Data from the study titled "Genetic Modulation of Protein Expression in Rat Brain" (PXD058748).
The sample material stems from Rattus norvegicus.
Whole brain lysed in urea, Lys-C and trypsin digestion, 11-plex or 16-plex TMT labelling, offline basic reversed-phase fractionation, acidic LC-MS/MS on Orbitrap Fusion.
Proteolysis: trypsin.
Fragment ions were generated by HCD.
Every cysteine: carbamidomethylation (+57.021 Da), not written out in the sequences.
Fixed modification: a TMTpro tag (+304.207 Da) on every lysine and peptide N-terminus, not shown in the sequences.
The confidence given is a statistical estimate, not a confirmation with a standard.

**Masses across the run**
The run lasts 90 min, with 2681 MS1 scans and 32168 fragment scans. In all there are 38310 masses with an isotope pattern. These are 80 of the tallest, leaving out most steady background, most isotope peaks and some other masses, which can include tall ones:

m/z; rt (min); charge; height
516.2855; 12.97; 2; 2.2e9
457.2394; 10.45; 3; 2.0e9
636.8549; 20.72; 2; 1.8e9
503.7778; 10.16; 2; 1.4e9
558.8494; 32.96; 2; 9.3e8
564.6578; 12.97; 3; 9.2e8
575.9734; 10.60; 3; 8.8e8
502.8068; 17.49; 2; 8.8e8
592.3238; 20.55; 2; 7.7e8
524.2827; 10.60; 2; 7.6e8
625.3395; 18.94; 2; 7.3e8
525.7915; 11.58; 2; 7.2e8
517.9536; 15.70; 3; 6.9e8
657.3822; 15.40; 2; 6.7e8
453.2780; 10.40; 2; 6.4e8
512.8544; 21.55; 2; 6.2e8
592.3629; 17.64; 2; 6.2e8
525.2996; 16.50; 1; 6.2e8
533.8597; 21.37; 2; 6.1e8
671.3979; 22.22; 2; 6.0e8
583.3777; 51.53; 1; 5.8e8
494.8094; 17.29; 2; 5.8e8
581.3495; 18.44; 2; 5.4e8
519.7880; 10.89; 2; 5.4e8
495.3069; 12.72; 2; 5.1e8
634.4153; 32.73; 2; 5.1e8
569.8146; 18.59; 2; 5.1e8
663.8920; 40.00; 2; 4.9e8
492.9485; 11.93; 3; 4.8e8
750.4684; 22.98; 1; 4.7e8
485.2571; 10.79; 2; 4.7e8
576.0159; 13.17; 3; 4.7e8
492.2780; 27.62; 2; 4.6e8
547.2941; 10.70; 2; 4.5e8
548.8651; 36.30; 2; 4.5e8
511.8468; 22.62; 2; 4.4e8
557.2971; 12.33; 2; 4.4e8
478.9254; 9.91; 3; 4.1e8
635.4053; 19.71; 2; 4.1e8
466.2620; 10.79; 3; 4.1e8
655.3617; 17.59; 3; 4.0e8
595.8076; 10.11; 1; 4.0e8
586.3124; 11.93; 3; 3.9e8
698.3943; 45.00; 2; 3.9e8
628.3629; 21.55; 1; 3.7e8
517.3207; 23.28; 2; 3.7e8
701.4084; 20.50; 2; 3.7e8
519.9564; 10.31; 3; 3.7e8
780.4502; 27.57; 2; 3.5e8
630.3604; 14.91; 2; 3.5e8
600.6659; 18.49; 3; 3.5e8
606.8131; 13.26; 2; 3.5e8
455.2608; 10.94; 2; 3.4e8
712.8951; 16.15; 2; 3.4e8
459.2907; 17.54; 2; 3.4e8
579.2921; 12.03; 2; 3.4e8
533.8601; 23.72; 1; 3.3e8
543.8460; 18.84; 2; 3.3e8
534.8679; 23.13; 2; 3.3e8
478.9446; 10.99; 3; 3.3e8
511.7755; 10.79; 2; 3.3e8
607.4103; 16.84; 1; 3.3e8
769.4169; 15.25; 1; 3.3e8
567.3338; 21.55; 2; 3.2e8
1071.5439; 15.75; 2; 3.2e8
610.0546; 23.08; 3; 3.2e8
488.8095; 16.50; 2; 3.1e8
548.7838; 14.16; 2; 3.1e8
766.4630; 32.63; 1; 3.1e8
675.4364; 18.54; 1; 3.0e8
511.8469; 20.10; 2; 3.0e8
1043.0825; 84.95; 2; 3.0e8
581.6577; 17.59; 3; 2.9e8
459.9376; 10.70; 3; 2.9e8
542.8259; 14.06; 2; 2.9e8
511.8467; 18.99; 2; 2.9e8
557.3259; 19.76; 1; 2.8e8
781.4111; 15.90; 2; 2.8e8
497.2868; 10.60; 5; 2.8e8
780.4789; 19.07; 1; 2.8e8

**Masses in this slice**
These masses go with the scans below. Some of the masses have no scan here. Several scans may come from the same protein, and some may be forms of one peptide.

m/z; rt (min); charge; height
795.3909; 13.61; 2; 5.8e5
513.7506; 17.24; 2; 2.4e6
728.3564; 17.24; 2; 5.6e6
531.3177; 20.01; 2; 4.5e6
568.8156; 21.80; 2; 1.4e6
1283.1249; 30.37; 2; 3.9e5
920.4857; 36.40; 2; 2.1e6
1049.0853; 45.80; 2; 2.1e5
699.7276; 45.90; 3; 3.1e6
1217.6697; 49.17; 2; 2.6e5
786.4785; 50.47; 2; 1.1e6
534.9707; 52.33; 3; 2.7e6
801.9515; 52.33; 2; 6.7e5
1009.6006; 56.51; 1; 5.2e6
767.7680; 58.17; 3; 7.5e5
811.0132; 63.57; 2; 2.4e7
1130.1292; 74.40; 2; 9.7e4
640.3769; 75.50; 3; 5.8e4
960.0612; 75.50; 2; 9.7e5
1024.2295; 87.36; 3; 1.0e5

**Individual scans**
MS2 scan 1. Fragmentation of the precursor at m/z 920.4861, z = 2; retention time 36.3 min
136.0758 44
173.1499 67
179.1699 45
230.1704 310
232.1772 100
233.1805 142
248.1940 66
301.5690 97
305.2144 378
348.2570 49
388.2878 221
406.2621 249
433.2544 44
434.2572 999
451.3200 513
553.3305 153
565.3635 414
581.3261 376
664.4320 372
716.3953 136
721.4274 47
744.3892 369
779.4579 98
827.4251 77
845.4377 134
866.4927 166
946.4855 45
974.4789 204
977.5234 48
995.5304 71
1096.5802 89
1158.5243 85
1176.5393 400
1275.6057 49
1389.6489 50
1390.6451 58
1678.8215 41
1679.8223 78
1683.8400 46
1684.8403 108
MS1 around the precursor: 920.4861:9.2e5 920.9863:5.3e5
Suggested sequence: EFYTESDVNK - 0.99
Source protein: Adenylate cyclase type 2 (Adcy2, P26769)
Ion assignments: b1 = 434.2572 | y1 = 451.3200 | y2 = 565.3635 | b7 = 1176.5393 | cleaved tag = 305.2144 | b2 = 581.3261 | y3 = 664.4320 | b3 = 744.3892 | a1 = 406.2621 | b5 = 974.4789 | y5 = 866.4927 | a2 = 553.3305 | a3 = 716.3953 | b4 = 845.4377 | y4 = 779.4579 | y7 = 1096.5802 | b7-H2O = 1158.5243 | b4-H2O = 827.4251 | y6 = 995.5304 | b9 M+1 = 1390.6451 | b9 = 1389.6489 | b8 = 1275.6057 | y6-H2O = 977.5234 | a5 = 946.4855 | Imm-Y = 136.0758

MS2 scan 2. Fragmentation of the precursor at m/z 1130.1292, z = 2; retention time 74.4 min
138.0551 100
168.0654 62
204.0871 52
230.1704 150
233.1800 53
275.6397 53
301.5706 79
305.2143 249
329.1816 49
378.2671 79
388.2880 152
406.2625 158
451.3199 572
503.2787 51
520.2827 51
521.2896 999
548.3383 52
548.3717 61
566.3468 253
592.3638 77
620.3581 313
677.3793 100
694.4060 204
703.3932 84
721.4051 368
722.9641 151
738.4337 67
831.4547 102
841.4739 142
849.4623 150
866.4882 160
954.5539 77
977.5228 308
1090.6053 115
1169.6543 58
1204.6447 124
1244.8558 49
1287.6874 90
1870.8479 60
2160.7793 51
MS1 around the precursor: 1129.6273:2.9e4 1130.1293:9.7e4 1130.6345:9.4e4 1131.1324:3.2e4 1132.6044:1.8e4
Suggested sequence: TDVTQQLNTLFQDK - 0.99
Source protein: Apolipoprotein A-IV (Apoa4, P02651)
Ion assignments: b2 = 521.2896 | y1 = 451.3199 | b4 = 721.4051 | b3 = 620.3581 | b6 = 977.5228 | y2 = 566.3468 | cleaved tag = 305.2143 | y3 = 694.4060 | b1 = 406.2625 | b5 = 849.4623 | y4 = 841.4739 | b8 = 1204.6447 | b7 = 1090.6053 | b5-H2O = 831.4547 | y3-NH3 = 677.3793 | b9-H2O = 1287.6874 | b4-H2O = 703.3932 | a1 = 378.2671 | y5 = 954.5539 | a3 = 592.3638 | y7 = 1169.6543 | y2-H2O = 548.3383 | b2-H2O = 503.2787 | int VTQ = 329.1816

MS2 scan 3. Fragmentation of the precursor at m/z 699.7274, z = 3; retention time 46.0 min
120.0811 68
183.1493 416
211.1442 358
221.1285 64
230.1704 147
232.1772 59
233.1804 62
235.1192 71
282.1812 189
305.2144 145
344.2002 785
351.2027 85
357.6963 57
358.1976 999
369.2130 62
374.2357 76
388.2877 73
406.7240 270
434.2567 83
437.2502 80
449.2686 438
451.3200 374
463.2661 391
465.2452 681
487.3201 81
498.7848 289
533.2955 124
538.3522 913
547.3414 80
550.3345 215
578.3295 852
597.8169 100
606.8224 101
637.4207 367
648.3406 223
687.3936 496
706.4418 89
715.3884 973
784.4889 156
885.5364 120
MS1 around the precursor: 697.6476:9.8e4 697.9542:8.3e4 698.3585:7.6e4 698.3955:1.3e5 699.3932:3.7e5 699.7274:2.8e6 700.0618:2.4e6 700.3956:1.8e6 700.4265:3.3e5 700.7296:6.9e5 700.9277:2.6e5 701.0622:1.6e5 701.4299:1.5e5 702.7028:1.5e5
Suggested sequence: CLHPLASETFVSK - 0.99
Source protein: Four and a half LIM domains protein 1 (Fhl1, A0A0G2K338)
Ion assignments: b3++ = 358.1976 | b3 = 715.3884 | y2 = 538.3522 | b2 = 578.3295 | b1 = 465.2452 | a3 = 687.3936 | int PL-CO = 183.1493 | b5++ = 463.2661 | y1 = 451.3200 | y3 = 637.4207 | int PL = 211.1442 | b6++ = 498.7848 | b4++ = 406.7240 | b9-H2O++ = 648.3406 | a2 = 550.3345 | int PLA = 282.1812 | y4 = 784.4889 | cleaved tag = 305.2144 | b7-H2O++ = 533.2955 | y5 = 885.5364 | b8++ = 606.8224 | b8-H2O++ = 597.8169 | a1 = 437.2502 | int HP = 235.1192 | Imm-F = 120.0811 | int PLAS = 369.2130

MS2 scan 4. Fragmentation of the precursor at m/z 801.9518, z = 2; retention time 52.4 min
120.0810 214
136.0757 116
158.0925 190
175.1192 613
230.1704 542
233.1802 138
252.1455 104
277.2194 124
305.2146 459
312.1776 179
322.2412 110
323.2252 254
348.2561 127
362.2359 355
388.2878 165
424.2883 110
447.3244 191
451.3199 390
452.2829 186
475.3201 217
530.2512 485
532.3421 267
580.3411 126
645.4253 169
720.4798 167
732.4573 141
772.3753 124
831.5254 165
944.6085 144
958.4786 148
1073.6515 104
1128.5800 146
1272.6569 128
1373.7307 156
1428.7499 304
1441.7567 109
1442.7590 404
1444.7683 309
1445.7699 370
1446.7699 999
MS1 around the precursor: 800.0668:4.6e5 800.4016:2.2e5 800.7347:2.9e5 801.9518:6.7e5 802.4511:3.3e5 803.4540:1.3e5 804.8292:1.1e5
Suggested sequence: GLGISVLEMSHR - 0.99
Source protein: Phosphoserine aminotransferase (Psat1, A0A0G2KAC0)
Ion assignments: y1 = 175.1192 | y4 = 530.2512 | cleaved tag = 305.2146 | b1 = 362.2359 | b3 = 532.3421 | b2 = 475.3201 | a2 = 447.3244 | y1-NH3 = 158.0925 | y2 = 312.1776 | b4 = 645.4253 | b6 = 831.5254 | y8 = 958.4786 | y10 = 1128.5800 | b7 = 944.6085 | b5 = 732.4573 | y6 = 772.3753 | b8 = 1073.6515

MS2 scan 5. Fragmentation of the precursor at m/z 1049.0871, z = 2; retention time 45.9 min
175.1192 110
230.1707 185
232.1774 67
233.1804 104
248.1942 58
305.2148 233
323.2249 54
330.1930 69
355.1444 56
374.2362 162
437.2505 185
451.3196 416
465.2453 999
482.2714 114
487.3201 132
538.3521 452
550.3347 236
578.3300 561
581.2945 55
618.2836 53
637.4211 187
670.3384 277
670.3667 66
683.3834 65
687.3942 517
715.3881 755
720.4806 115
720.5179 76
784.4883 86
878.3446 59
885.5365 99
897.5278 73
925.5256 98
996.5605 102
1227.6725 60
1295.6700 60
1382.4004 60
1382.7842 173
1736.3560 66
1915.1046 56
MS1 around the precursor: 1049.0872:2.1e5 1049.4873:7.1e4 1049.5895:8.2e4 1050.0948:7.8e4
Same neutral mass as scan 3, at another charge and at about the same time. Shared peaks include that scan's b1, b2, b3, y1, y2, y3, y4 and y5.
Suggested sequence: CLHPLASETFVSK - 0.99
Source protein: Four and a half LIM domains protein 1 (Fhl1, A0A0G2K338)
Ion assignments: b1 = 465.2453 | b3 = 715.3881 | b2 = 578.3300 | a3 = 687.3942 | y2 = 538.3521 | y1 = 451.3196 | a2 = 550.3347 | cleaved tag = 305.2148 | y3 = 637.4211 | a1 = 437.2505 | y10 = 1382.7842 | b6 = 996.5605 | y5 = 885.5365 | b5 = 925.5256 | y4 = 784.4883 | a5 = 897.5278 | y10-NH3++ = 683.3834 | b9-H2O = 1295.6700

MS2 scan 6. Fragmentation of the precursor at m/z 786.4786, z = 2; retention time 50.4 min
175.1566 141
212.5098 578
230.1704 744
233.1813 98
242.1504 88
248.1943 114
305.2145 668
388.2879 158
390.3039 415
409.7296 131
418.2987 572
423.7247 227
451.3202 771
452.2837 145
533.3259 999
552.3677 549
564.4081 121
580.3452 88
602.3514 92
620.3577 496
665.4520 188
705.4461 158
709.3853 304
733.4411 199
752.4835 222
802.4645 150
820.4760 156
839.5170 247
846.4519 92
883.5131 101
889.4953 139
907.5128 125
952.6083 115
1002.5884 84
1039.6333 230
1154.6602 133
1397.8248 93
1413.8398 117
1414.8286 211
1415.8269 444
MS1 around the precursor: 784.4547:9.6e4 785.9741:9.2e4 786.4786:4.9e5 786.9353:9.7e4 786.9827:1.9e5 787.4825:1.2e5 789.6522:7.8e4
Suggested sequence: IDSISSLTK - 0.99
Source protein: Reticulon-3 (Rtn3, Q6RJR6)
Ion assignments: b2 = 533.3259 | y1 = 451.3202 | cleaved tag = 305.2145 | b1 = 418.2987 | y2 = 552.3677 | b3 = 620.3577 | a1 = 390.3039 | y5 = 839.5170 | y7 = 1039.6333 | y4 = 752.4835 | b4 = 733.4411 | y3 = 665.4520 | a4 = 705.4461 | b5 = 820.4760 | b5-H2O = 802.4645 | b6-H2O = 889.4953 | y8 = 1154.6602 | b6 = 907.5128 | y6 = 952.6083 | b3-H2O = 602.3514 | b7-H2O = 1002.5884

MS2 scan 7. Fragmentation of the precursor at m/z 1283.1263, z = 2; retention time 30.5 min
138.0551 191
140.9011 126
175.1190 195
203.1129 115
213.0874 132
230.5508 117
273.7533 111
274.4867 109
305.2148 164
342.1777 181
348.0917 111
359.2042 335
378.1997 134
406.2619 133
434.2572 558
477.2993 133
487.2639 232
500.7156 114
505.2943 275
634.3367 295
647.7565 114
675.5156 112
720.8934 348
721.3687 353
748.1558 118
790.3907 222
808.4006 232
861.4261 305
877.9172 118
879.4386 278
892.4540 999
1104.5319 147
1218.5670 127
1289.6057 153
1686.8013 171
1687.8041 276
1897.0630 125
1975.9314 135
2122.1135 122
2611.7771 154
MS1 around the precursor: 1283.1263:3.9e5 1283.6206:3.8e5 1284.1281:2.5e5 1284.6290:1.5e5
Suggested sequence: EAESSAPTAQAGGPDYLEQPSR - 0.99
Source protein: Ubiquitin carboxyl-terminal hydrolase 25 (Usp25, A0A8I5ZPF8)
Ion assignments: y7 = 892.4540 | b1 = 434.2572 | b4 = 721.3687 | y3 = 359.2042 | b6-H2O = 861.4261 | b3 = 634.3367 | b6 = 879.4386 | y16 M+1 = 1687.8041 | b2 = 505.2943 | y4 = 487.2639 | b5 = 808.4006 | b5-H2O = 790.3907 | y1 = 175.1190 | y3-NH3 = 342.1777 | y16 = 1686.8013 | cleaved tag = 305.2148 | y12 = 1289.6057 | y9 = 1104.5319 | a1 = 406.2619 | a2 = 477.2993 | int PD = 213.0874 | y11 = 1218.5670

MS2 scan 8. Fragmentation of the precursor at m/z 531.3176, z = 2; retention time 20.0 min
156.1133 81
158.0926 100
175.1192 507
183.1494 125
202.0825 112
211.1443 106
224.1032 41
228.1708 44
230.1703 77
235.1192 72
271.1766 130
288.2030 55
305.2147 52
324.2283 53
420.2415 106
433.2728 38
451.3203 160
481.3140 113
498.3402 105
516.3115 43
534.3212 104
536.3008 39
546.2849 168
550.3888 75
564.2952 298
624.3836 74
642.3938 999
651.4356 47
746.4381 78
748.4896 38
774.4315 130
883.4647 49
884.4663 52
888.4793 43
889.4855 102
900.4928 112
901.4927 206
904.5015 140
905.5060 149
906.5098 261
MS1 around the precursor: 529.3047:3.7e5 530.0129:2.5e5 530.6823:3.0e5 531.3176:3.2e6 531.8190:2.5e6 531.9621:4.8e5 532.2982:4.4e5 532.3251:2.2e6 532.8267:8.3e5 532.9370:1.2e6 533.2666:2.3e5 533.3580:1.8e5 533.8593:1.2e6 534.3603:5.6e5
Suggested sequence: DGSPILR - 0.90
Source protein: Plexin-A2 (Plxna2, D3ZWP6)
Ion assignments: y6 = 642.3938 | y1 = 175.1192 | b3 = 564.2952 | b3-H2O = 546.2849 | b5 = 774.4315 | y2-NH3 = 271.1766 | int PI-CO = 183.1494 | y4-NH3 = 481.3140 | b1 = 420.2415 | int PI = 211.1443 | y4 = 498.3402 | y1-NH3 = 158.0926 | a5 = 746.4381 | y6-H2O = 624.3836 | y2 = 288.2030 | int PIL = 324.2283 | cleaved tag = 305.2147 | a3 = 536.3008

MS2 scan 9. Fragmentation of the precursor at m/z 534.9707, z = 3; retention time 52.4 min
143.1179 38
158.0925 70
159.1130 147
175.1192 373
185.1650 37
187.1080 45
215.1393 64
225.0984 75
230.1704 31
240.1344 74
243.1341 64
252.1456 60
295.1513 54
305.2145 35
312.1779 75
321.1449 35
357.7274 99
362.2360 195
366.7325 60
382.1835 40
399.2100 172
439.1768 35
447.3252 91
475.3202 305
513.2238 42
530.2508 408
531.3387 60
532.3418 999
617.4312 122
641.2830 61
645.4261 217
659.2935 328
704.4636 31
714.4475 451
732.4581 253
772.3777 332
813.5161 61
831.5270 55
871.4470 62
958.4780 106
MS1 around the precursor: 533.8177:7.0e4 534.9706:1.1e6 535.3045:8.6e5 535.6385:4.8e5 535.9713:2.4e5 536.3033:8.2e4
The same neutral mass as scan 4, in a different charge state and at about the same time. Shared peaks include scan 4's b4, b5, b6, y1, y2, y4, y6 and y8.
Suggested sequence: GLGISVLEMSHR - 0.99
Source protein: Phosphoserine aminotransferase (Psat1, A0A0G2KAC0)
Ion assignments: b3 = 532.3418 | b5-H2O = 714.4475 | y4 = 530.2508 | y1 = 175.1192 | y6 = 772.3777 | y5 = 659.2935 | b2 = 475.3202 | b5 = 732.4581 | b4 = 645.4261 | b1 = 362.2360 | y3 = 399.2100 | int SV-CO = 159.1130 | a4 = 617.4312 | y8 = 958.4780 | a2 = 447.3252 | int SH = 225.0984 | y2 = 312.1779 | y1-NH3 = 158.0925 | int LE = 243.1341 | int LE-CO = 215.1393 | y7 = 871.4470 | y5-H2O = 641.2830 | b6-H2O = 813.5161 | b6 = 831.5270 | y2-NH3 = 295.1513 | int SV = 187.1080 | y4-NH3 = 513.2238 | y3-NH3 = 382.1835 | cleaved tag = 305.2145 | y5-H2O++ = 321.1449 | a5 = 704.4636

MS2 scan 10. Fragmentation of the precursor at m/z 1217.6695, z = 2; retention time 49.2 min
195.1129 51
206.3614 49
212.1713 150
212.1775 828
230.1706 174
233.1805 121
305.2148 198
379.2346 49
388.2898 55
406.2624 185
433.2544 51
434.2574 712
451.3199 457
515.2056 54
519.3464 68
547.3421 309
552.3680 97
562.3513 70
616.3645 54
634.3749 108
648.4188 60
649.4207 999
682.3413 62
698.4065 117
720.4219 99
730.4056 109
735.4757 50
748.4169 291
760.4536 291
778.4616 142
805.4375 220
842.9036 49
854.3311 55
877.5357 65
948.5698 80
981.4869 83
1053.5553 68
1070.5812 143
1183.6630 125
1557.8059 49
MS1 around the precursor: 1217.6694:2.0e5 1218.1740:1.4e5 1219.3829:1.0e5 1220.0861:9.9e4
Suggested sequence: EISNGPPALTSDAVEPTK - 0.99
Source protein: Tyrosine-protein kinase (Q2PYT3)
Ion assignments: y3 = 649.4207 | b1 = 434.2574 | y1 = 451.3199 | b2 = 547.3421 | b4 = 748.4169 | y4-H2O = 760.4536 | b5 = 805.4375 | cleaved tag = 305.2148 | a1 = 406.2624 | b8 = 1070.5812 | y4 = 778.4616 | b9 = 1183.6630 | b4-H2O = 730.4056 | b3 = 634.3749 | a4 = 720.4219 | y2 = 552.3680 | y6 = 948.5698 | a2 = 519.3464 | b8-NH3 = 1053.5553 | y5 = 877.5357 | b3-H2O = 616.3645 | int PP = 195.1129 | int PPAL = 379.2346 | b13 = 1557.8059

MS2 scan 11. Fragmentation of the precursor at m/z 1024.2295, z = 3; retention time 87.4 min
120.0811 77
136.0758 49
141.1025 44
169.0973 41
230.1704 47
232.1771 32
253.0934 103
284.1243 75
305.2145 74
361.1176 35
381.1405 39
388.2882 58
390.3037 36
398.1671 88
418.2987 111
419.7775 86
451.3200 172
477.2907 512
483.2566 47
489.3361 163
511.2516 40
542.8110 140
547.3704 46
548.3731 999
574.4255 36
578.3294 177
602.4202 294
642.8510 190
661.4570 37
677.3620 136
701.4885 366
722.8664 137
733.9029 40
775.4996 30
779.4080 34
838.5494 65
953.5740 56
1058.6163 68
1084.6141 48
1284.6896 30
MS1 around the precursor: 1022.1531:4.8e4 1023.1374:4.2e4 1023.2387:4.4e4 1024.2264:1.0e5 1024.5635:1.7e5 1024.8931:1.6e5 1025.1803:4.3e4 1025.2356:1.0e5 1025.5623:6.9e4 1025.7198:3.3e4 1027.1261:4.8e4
Suggested sequence: LALVHDMAECIVGDIAPADNIPK - 0.99
Source protein: 5'-deoxynucleotidase HDDC2 (Hddc2, A0ABK0L4Q4)
Ion assignments: y2 = 548.3731 | b6++ = 477.2907 | b4 = 701.4885 | b3 = 602.4202 | b9++ = 642.8510 | b8++ = 578.3294 | y1 = 451.3200 | b2 = 489.3361 | b7++ = 542.8110 | b10++ = 722.8664 | b1 = 418.2987 | int HD = 253.0934 | int PADN = 398.1671 | b5++ = 419.7775 | int PAD = 284.1243 | cleaved tag = 305.2145 | y7 = 1058.6163 | b5 = 838.5494 | b6 = 953.5740 | b7 = 1084.6141 | int AP-CO = 141.1025 | int AP = 169.0973 | int PADNI = 511.2516 | y3 = 661.4570 | a1 = 390.3037 | a3 = 574.4255 | int AEC = 361.1176 | b11++ = 779.4080 | y4 = 775.4996 | b9 = 1284.6896

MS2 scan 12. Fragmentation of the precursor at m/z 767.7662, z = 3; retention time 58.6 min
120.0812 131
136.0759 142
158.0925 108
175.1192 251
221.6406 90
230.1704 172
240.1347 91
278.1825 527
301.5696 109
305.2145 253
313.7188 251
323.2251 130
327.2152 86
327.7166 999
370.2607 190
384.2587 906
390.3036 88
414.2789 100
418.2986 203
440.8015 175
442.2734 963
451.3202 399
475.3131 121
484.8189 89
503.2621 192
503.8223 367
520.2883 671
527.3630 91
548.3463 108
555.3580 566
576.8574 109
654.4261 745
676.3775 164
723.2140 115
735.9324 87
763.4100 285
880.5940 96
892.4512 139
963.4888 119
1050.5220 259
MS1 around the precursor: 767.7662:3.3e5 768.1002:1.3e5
Suggested sequence: HIVIISGAGVSAESGVPTFR - 0.99
Source protein: NAD-dependent protein deacylase sirtuin-5, mitochondrial (Sirt5, Q68FX9)
Ion assignments: b3++ = 327.7166 | b1 = 442.2734 | b4++ = 384.2587 | b3 = 654.4261 | y4 = 520.2883 | b2 = 555.3580 | b2++ = 278.1825 | b7-H2O++ = 503.8223 | y7 = 763.4100 | y10 = 1050.5220 | cleaved tag = 305.2145 | y1 = 175.1192 | y4-NH3 = 503.2621 | b5++ = 440.8015 | y6 = 676.3775 | y8 = 892.4512 | Imm-F = 120.0812 | b6-H2O++ = 475.3131 | y9 = 963.4888 | b9++ = 576.8574 | b8++ = 548.3463 | y1-NH3 = 158.0925 | a1 = 414.2789 | b5 = 880.5940 | a2 = 527.3630 | b1++ = 221.6406

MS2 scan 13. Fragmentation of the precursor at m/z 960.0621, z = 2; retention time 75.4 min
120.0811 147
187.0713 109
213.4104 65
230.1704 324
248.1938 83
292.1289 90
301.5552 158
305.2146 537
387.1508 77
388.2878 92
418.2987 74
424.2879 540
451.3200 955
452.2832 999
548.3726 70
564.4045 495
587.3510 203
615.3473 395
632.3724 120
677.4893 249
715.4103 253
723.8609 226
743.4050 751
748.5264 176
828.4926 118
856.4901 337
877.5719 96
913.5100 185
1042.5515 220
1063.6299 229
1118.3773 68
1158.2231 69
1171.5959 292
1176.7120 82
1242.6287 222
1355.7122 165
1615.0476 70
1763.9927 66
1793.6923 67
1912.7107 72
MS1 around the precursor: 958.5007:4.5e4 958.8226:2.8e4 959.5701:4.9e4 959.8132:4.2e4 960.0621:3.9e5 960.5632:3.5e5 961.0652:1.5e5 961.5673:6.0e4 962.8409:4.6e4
Suggested sequence: FYQLGEEALLK - 0.99
Source protein: Potassium voltage-gated channel subfamily A member 4 (Kcna4, P15385)
Ion assignments: b1 = 452.2832 | y1 = 451.3200 | b3 = 743.4050 | a1 = 424.2879 | cleaved tag = 305.2146 | y2 = 564.4045 | b2 = 615.3473 | b4 = 856.4901 | b7 = 1171.5959 | a3 = 715.4103 | y3 = 677.4893 | y7 = 1063.6299 | b8 = 1242.6287 | b6 = 1042.5515 | a2 = 587.3510 | b5 = 913.5100 | y4 = 748.5264 | b9 = 1355.7122 | Imm-F = 120.0811 | a4 = 828.4926 | int GE = 187.0713 | y5 = 877.5719 | int YQ = 292.1289 | y8 = 1176.7120 | int GEEA = 387.1508

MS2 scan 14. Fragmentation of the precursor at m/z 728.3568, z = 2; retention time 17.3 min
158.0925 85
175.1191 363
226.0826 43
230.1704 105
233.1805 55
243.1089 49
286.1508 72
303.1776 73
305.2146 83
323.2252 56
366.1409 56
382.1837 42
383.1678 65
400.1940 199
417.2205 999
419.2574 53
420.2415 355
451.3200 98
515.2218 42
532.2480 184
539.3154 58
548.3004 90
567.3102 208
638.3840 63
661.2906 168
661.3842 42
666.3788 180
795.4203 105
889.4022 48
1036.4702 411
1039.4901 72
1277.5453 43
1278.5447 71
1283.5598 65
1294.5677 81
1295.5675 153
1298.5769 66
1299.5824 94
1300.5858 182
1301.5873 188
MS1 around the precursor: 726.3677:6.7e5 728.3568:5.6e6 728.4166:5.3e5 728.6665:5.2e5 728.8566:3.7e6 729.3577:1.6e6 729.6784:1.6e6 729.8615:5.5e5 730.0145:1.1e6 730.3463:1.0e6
Suggested sequence: DFVEEDNQR - 0.99
Source protein: Ubiquitin carboxyl-terminal hydrolase 25 (Usp25, A0A8I5ZPF8)
Ion assignments: y3 = 417.2205 | y8 = 1036.4702 | y1 = 175.1191 | b1 = 420.2415 | b2 = 567.3102 | y3-NH3 = 400.1940 | y4 = 532.2480 | b3 = 666.3788 | y5 = 661.2906 | b4 = 795.4203 | y1-NH3 = 158.0925 | cleaved tag = 305.2146 | y2 = 303.1776 | b6 = 1039.4901 | y2-NH3 = 286.1508 | a3 = 638.3840 | a2 = 539.3154 | int NQ = 243.1089 | y7 = 889.4022 | y4-NH3 = 515.2218

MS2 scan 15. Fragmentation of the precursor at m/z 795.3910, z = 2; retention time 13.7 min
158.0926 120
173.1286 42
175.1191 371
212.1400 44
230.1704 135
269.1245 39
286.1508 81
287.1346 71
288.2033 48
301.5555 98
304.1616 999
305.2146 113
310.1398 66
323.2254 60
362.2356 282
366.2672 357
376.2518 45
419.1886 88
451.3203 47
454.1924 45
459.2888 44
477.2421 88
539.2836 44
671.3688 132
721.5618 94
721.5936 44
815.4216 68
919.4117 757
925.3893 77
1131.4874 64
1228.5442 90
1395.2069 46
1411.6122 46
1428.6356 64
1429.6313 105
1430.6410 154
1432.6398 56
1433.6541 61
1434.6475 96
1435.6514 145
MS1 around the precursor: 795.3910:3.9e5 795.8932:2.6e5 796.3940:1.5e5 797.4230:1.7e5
Suggested sequence: GPPDGSLNEDER - 0.99
Source protein: Tyrosine-protein kinase (Q2PYT3)
Ion assignments: y2 = 304.1616 | y8 = 919.4117 | y1 = 175.1191 | b1 = 362.2356 | b4 = 671.3688 | y1-NH3 = 158.0926 | cleaved tag = 305.2146 | y11 = 1228.5442 | y3 = 419.1886 | y2-H2O = 286.1508 | y2-NH3 = 287.1346 | b6 = 815.4216 | int PPD = 310.1398 | y10 = 1131.4874 | int PPDGS = 454.1924 | b2 = 459.2888

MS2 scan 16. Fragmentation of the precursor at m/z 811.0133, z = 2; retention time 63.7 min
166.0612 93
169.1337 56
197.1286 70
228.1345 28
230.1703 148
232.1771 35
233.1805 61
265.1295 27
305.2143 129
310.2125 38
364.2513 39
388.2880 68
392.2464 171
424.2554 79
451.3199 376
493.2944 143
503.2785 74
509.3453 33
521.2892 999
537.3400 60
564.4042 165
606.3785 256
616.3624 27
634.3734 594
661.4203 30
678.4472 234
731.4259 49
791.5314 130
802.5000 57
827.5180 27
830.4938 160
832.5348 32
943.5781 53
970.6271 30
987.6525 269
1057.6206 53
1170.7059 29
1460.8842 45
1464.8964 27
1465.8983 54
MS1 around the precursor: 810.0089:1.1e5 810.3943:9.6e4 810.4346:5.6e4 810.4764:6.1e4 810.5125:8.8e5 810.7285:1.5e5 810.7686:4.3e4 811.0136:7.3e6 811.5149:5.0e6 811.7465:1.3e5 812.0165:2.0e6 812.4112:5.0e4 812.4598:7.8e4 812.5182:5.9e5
Suggested sequence: SEIPVINLK - 0.99
Source protein: Reticulon-3 (Rtn3, Q6RJR6)
Ion assignments: b2 = 521.2892 | b3 = 634.3734 | y1 = 451.3199 | y6 = 987.6525 | a3 = 606.3785 | y3 = 678.4472 | b1 = 392.2464 | y2 = 564.4042 | b5 = 830.4938 | a2 = 493.2944 | y4 = 791.5314 | cleaved tag = 305.2143 | int PVIN = 424.2554 | b2-H2O = 503.2785 | int PV = 197.1286 | int PVINL = 537.3400 | p-NH3++ = 802.5000 | int PV-CO = 169.1337 | b6 = 943.5781 | b7 = 1057.6206 | b4 = 731.4259 | a1 = 364.2513 | int IPV = 310.2125 | y6-NH3 = 970.6271 | y3-NH3 = 661.4203 | b8 = 1170.7059 | int IN = 228.1345 | b3-H2O = 616.3624

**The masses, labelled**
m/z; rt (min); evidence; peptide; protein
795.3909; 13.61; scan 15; GPPDGSLNEDER; Tyrosine-protein kinase (Q2PYT3)
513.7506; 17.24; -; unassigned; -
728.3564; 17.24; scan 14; DFVEEDNQR; Usp25
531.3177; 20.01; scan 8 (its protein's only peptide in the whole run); DGSPILR; Plxna2 (rests on one peptide)
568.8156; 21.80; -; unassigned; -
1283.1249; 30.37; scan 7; EAESSAPTAQAGGPDYLEQPSR; Usp25
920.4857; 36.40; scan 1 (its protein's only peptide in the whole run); EFYTESDVNK; Adcy2 (rests on one peptide)
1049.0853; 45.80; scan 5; CLHPLASETFVSK; Fhl1
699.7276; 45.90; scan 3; CLHPLASETFVSK; Fhl1
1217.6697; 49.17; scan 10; EISNGPPALTSDAVEPTK; Tyrosine-protein kinase (Q2PYT3)
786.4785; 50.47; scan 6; IDSISSLTK; Rtn3
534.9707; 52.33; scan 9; GLGISVLEMSHR; Psat1
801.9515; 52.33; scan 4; GLGISVLEMSHR; Psat1
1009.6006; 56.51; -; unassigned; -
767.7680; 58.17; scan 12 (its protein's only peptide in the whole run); HIVIISGAGVSAESGVPTFR; Sirt5 (rests on one peptide)
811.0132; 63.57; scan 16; SEIPVINLK; Rtn3
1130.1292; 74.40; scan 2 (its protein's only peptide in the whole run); TDVTQQLNTLFQDK; Apoa4 (rests on one peptide)
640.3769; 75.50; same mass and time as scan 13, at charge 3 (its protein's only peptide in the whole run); FYQLGEEALLK; Kcna4 (rests on one peptide)
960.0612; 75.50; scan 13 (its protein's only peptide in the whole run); FYQLGEEALLK; Kcna4 (rests on one peptide)
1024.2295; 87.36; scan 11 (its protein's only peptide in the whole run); LALVHDMAECIVGDIAPADNIPK; Hddc2 (rests on one peptide)

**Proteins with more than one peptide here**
- Scans 6 and 16: 2 peptides of Reticulon-3 (Rtn3, Q6RJR6). These scans cover residues 337-345 and 726-734 of its 940 residues.
- Scans 7 and 14: 2 peptides of Ubiquitin carboxyl-terminal hydrolase 25 (Usp25, A0A8I5ZPF8). These scans cover residues 688-696 and 725-746 of its 1125 residues.
- Scans 10 and 15: 2 peptides of Tyrosine-protein kinase (Q2PYT3). These scans cover residues 598-609 and 660-677 of its 1144 residues.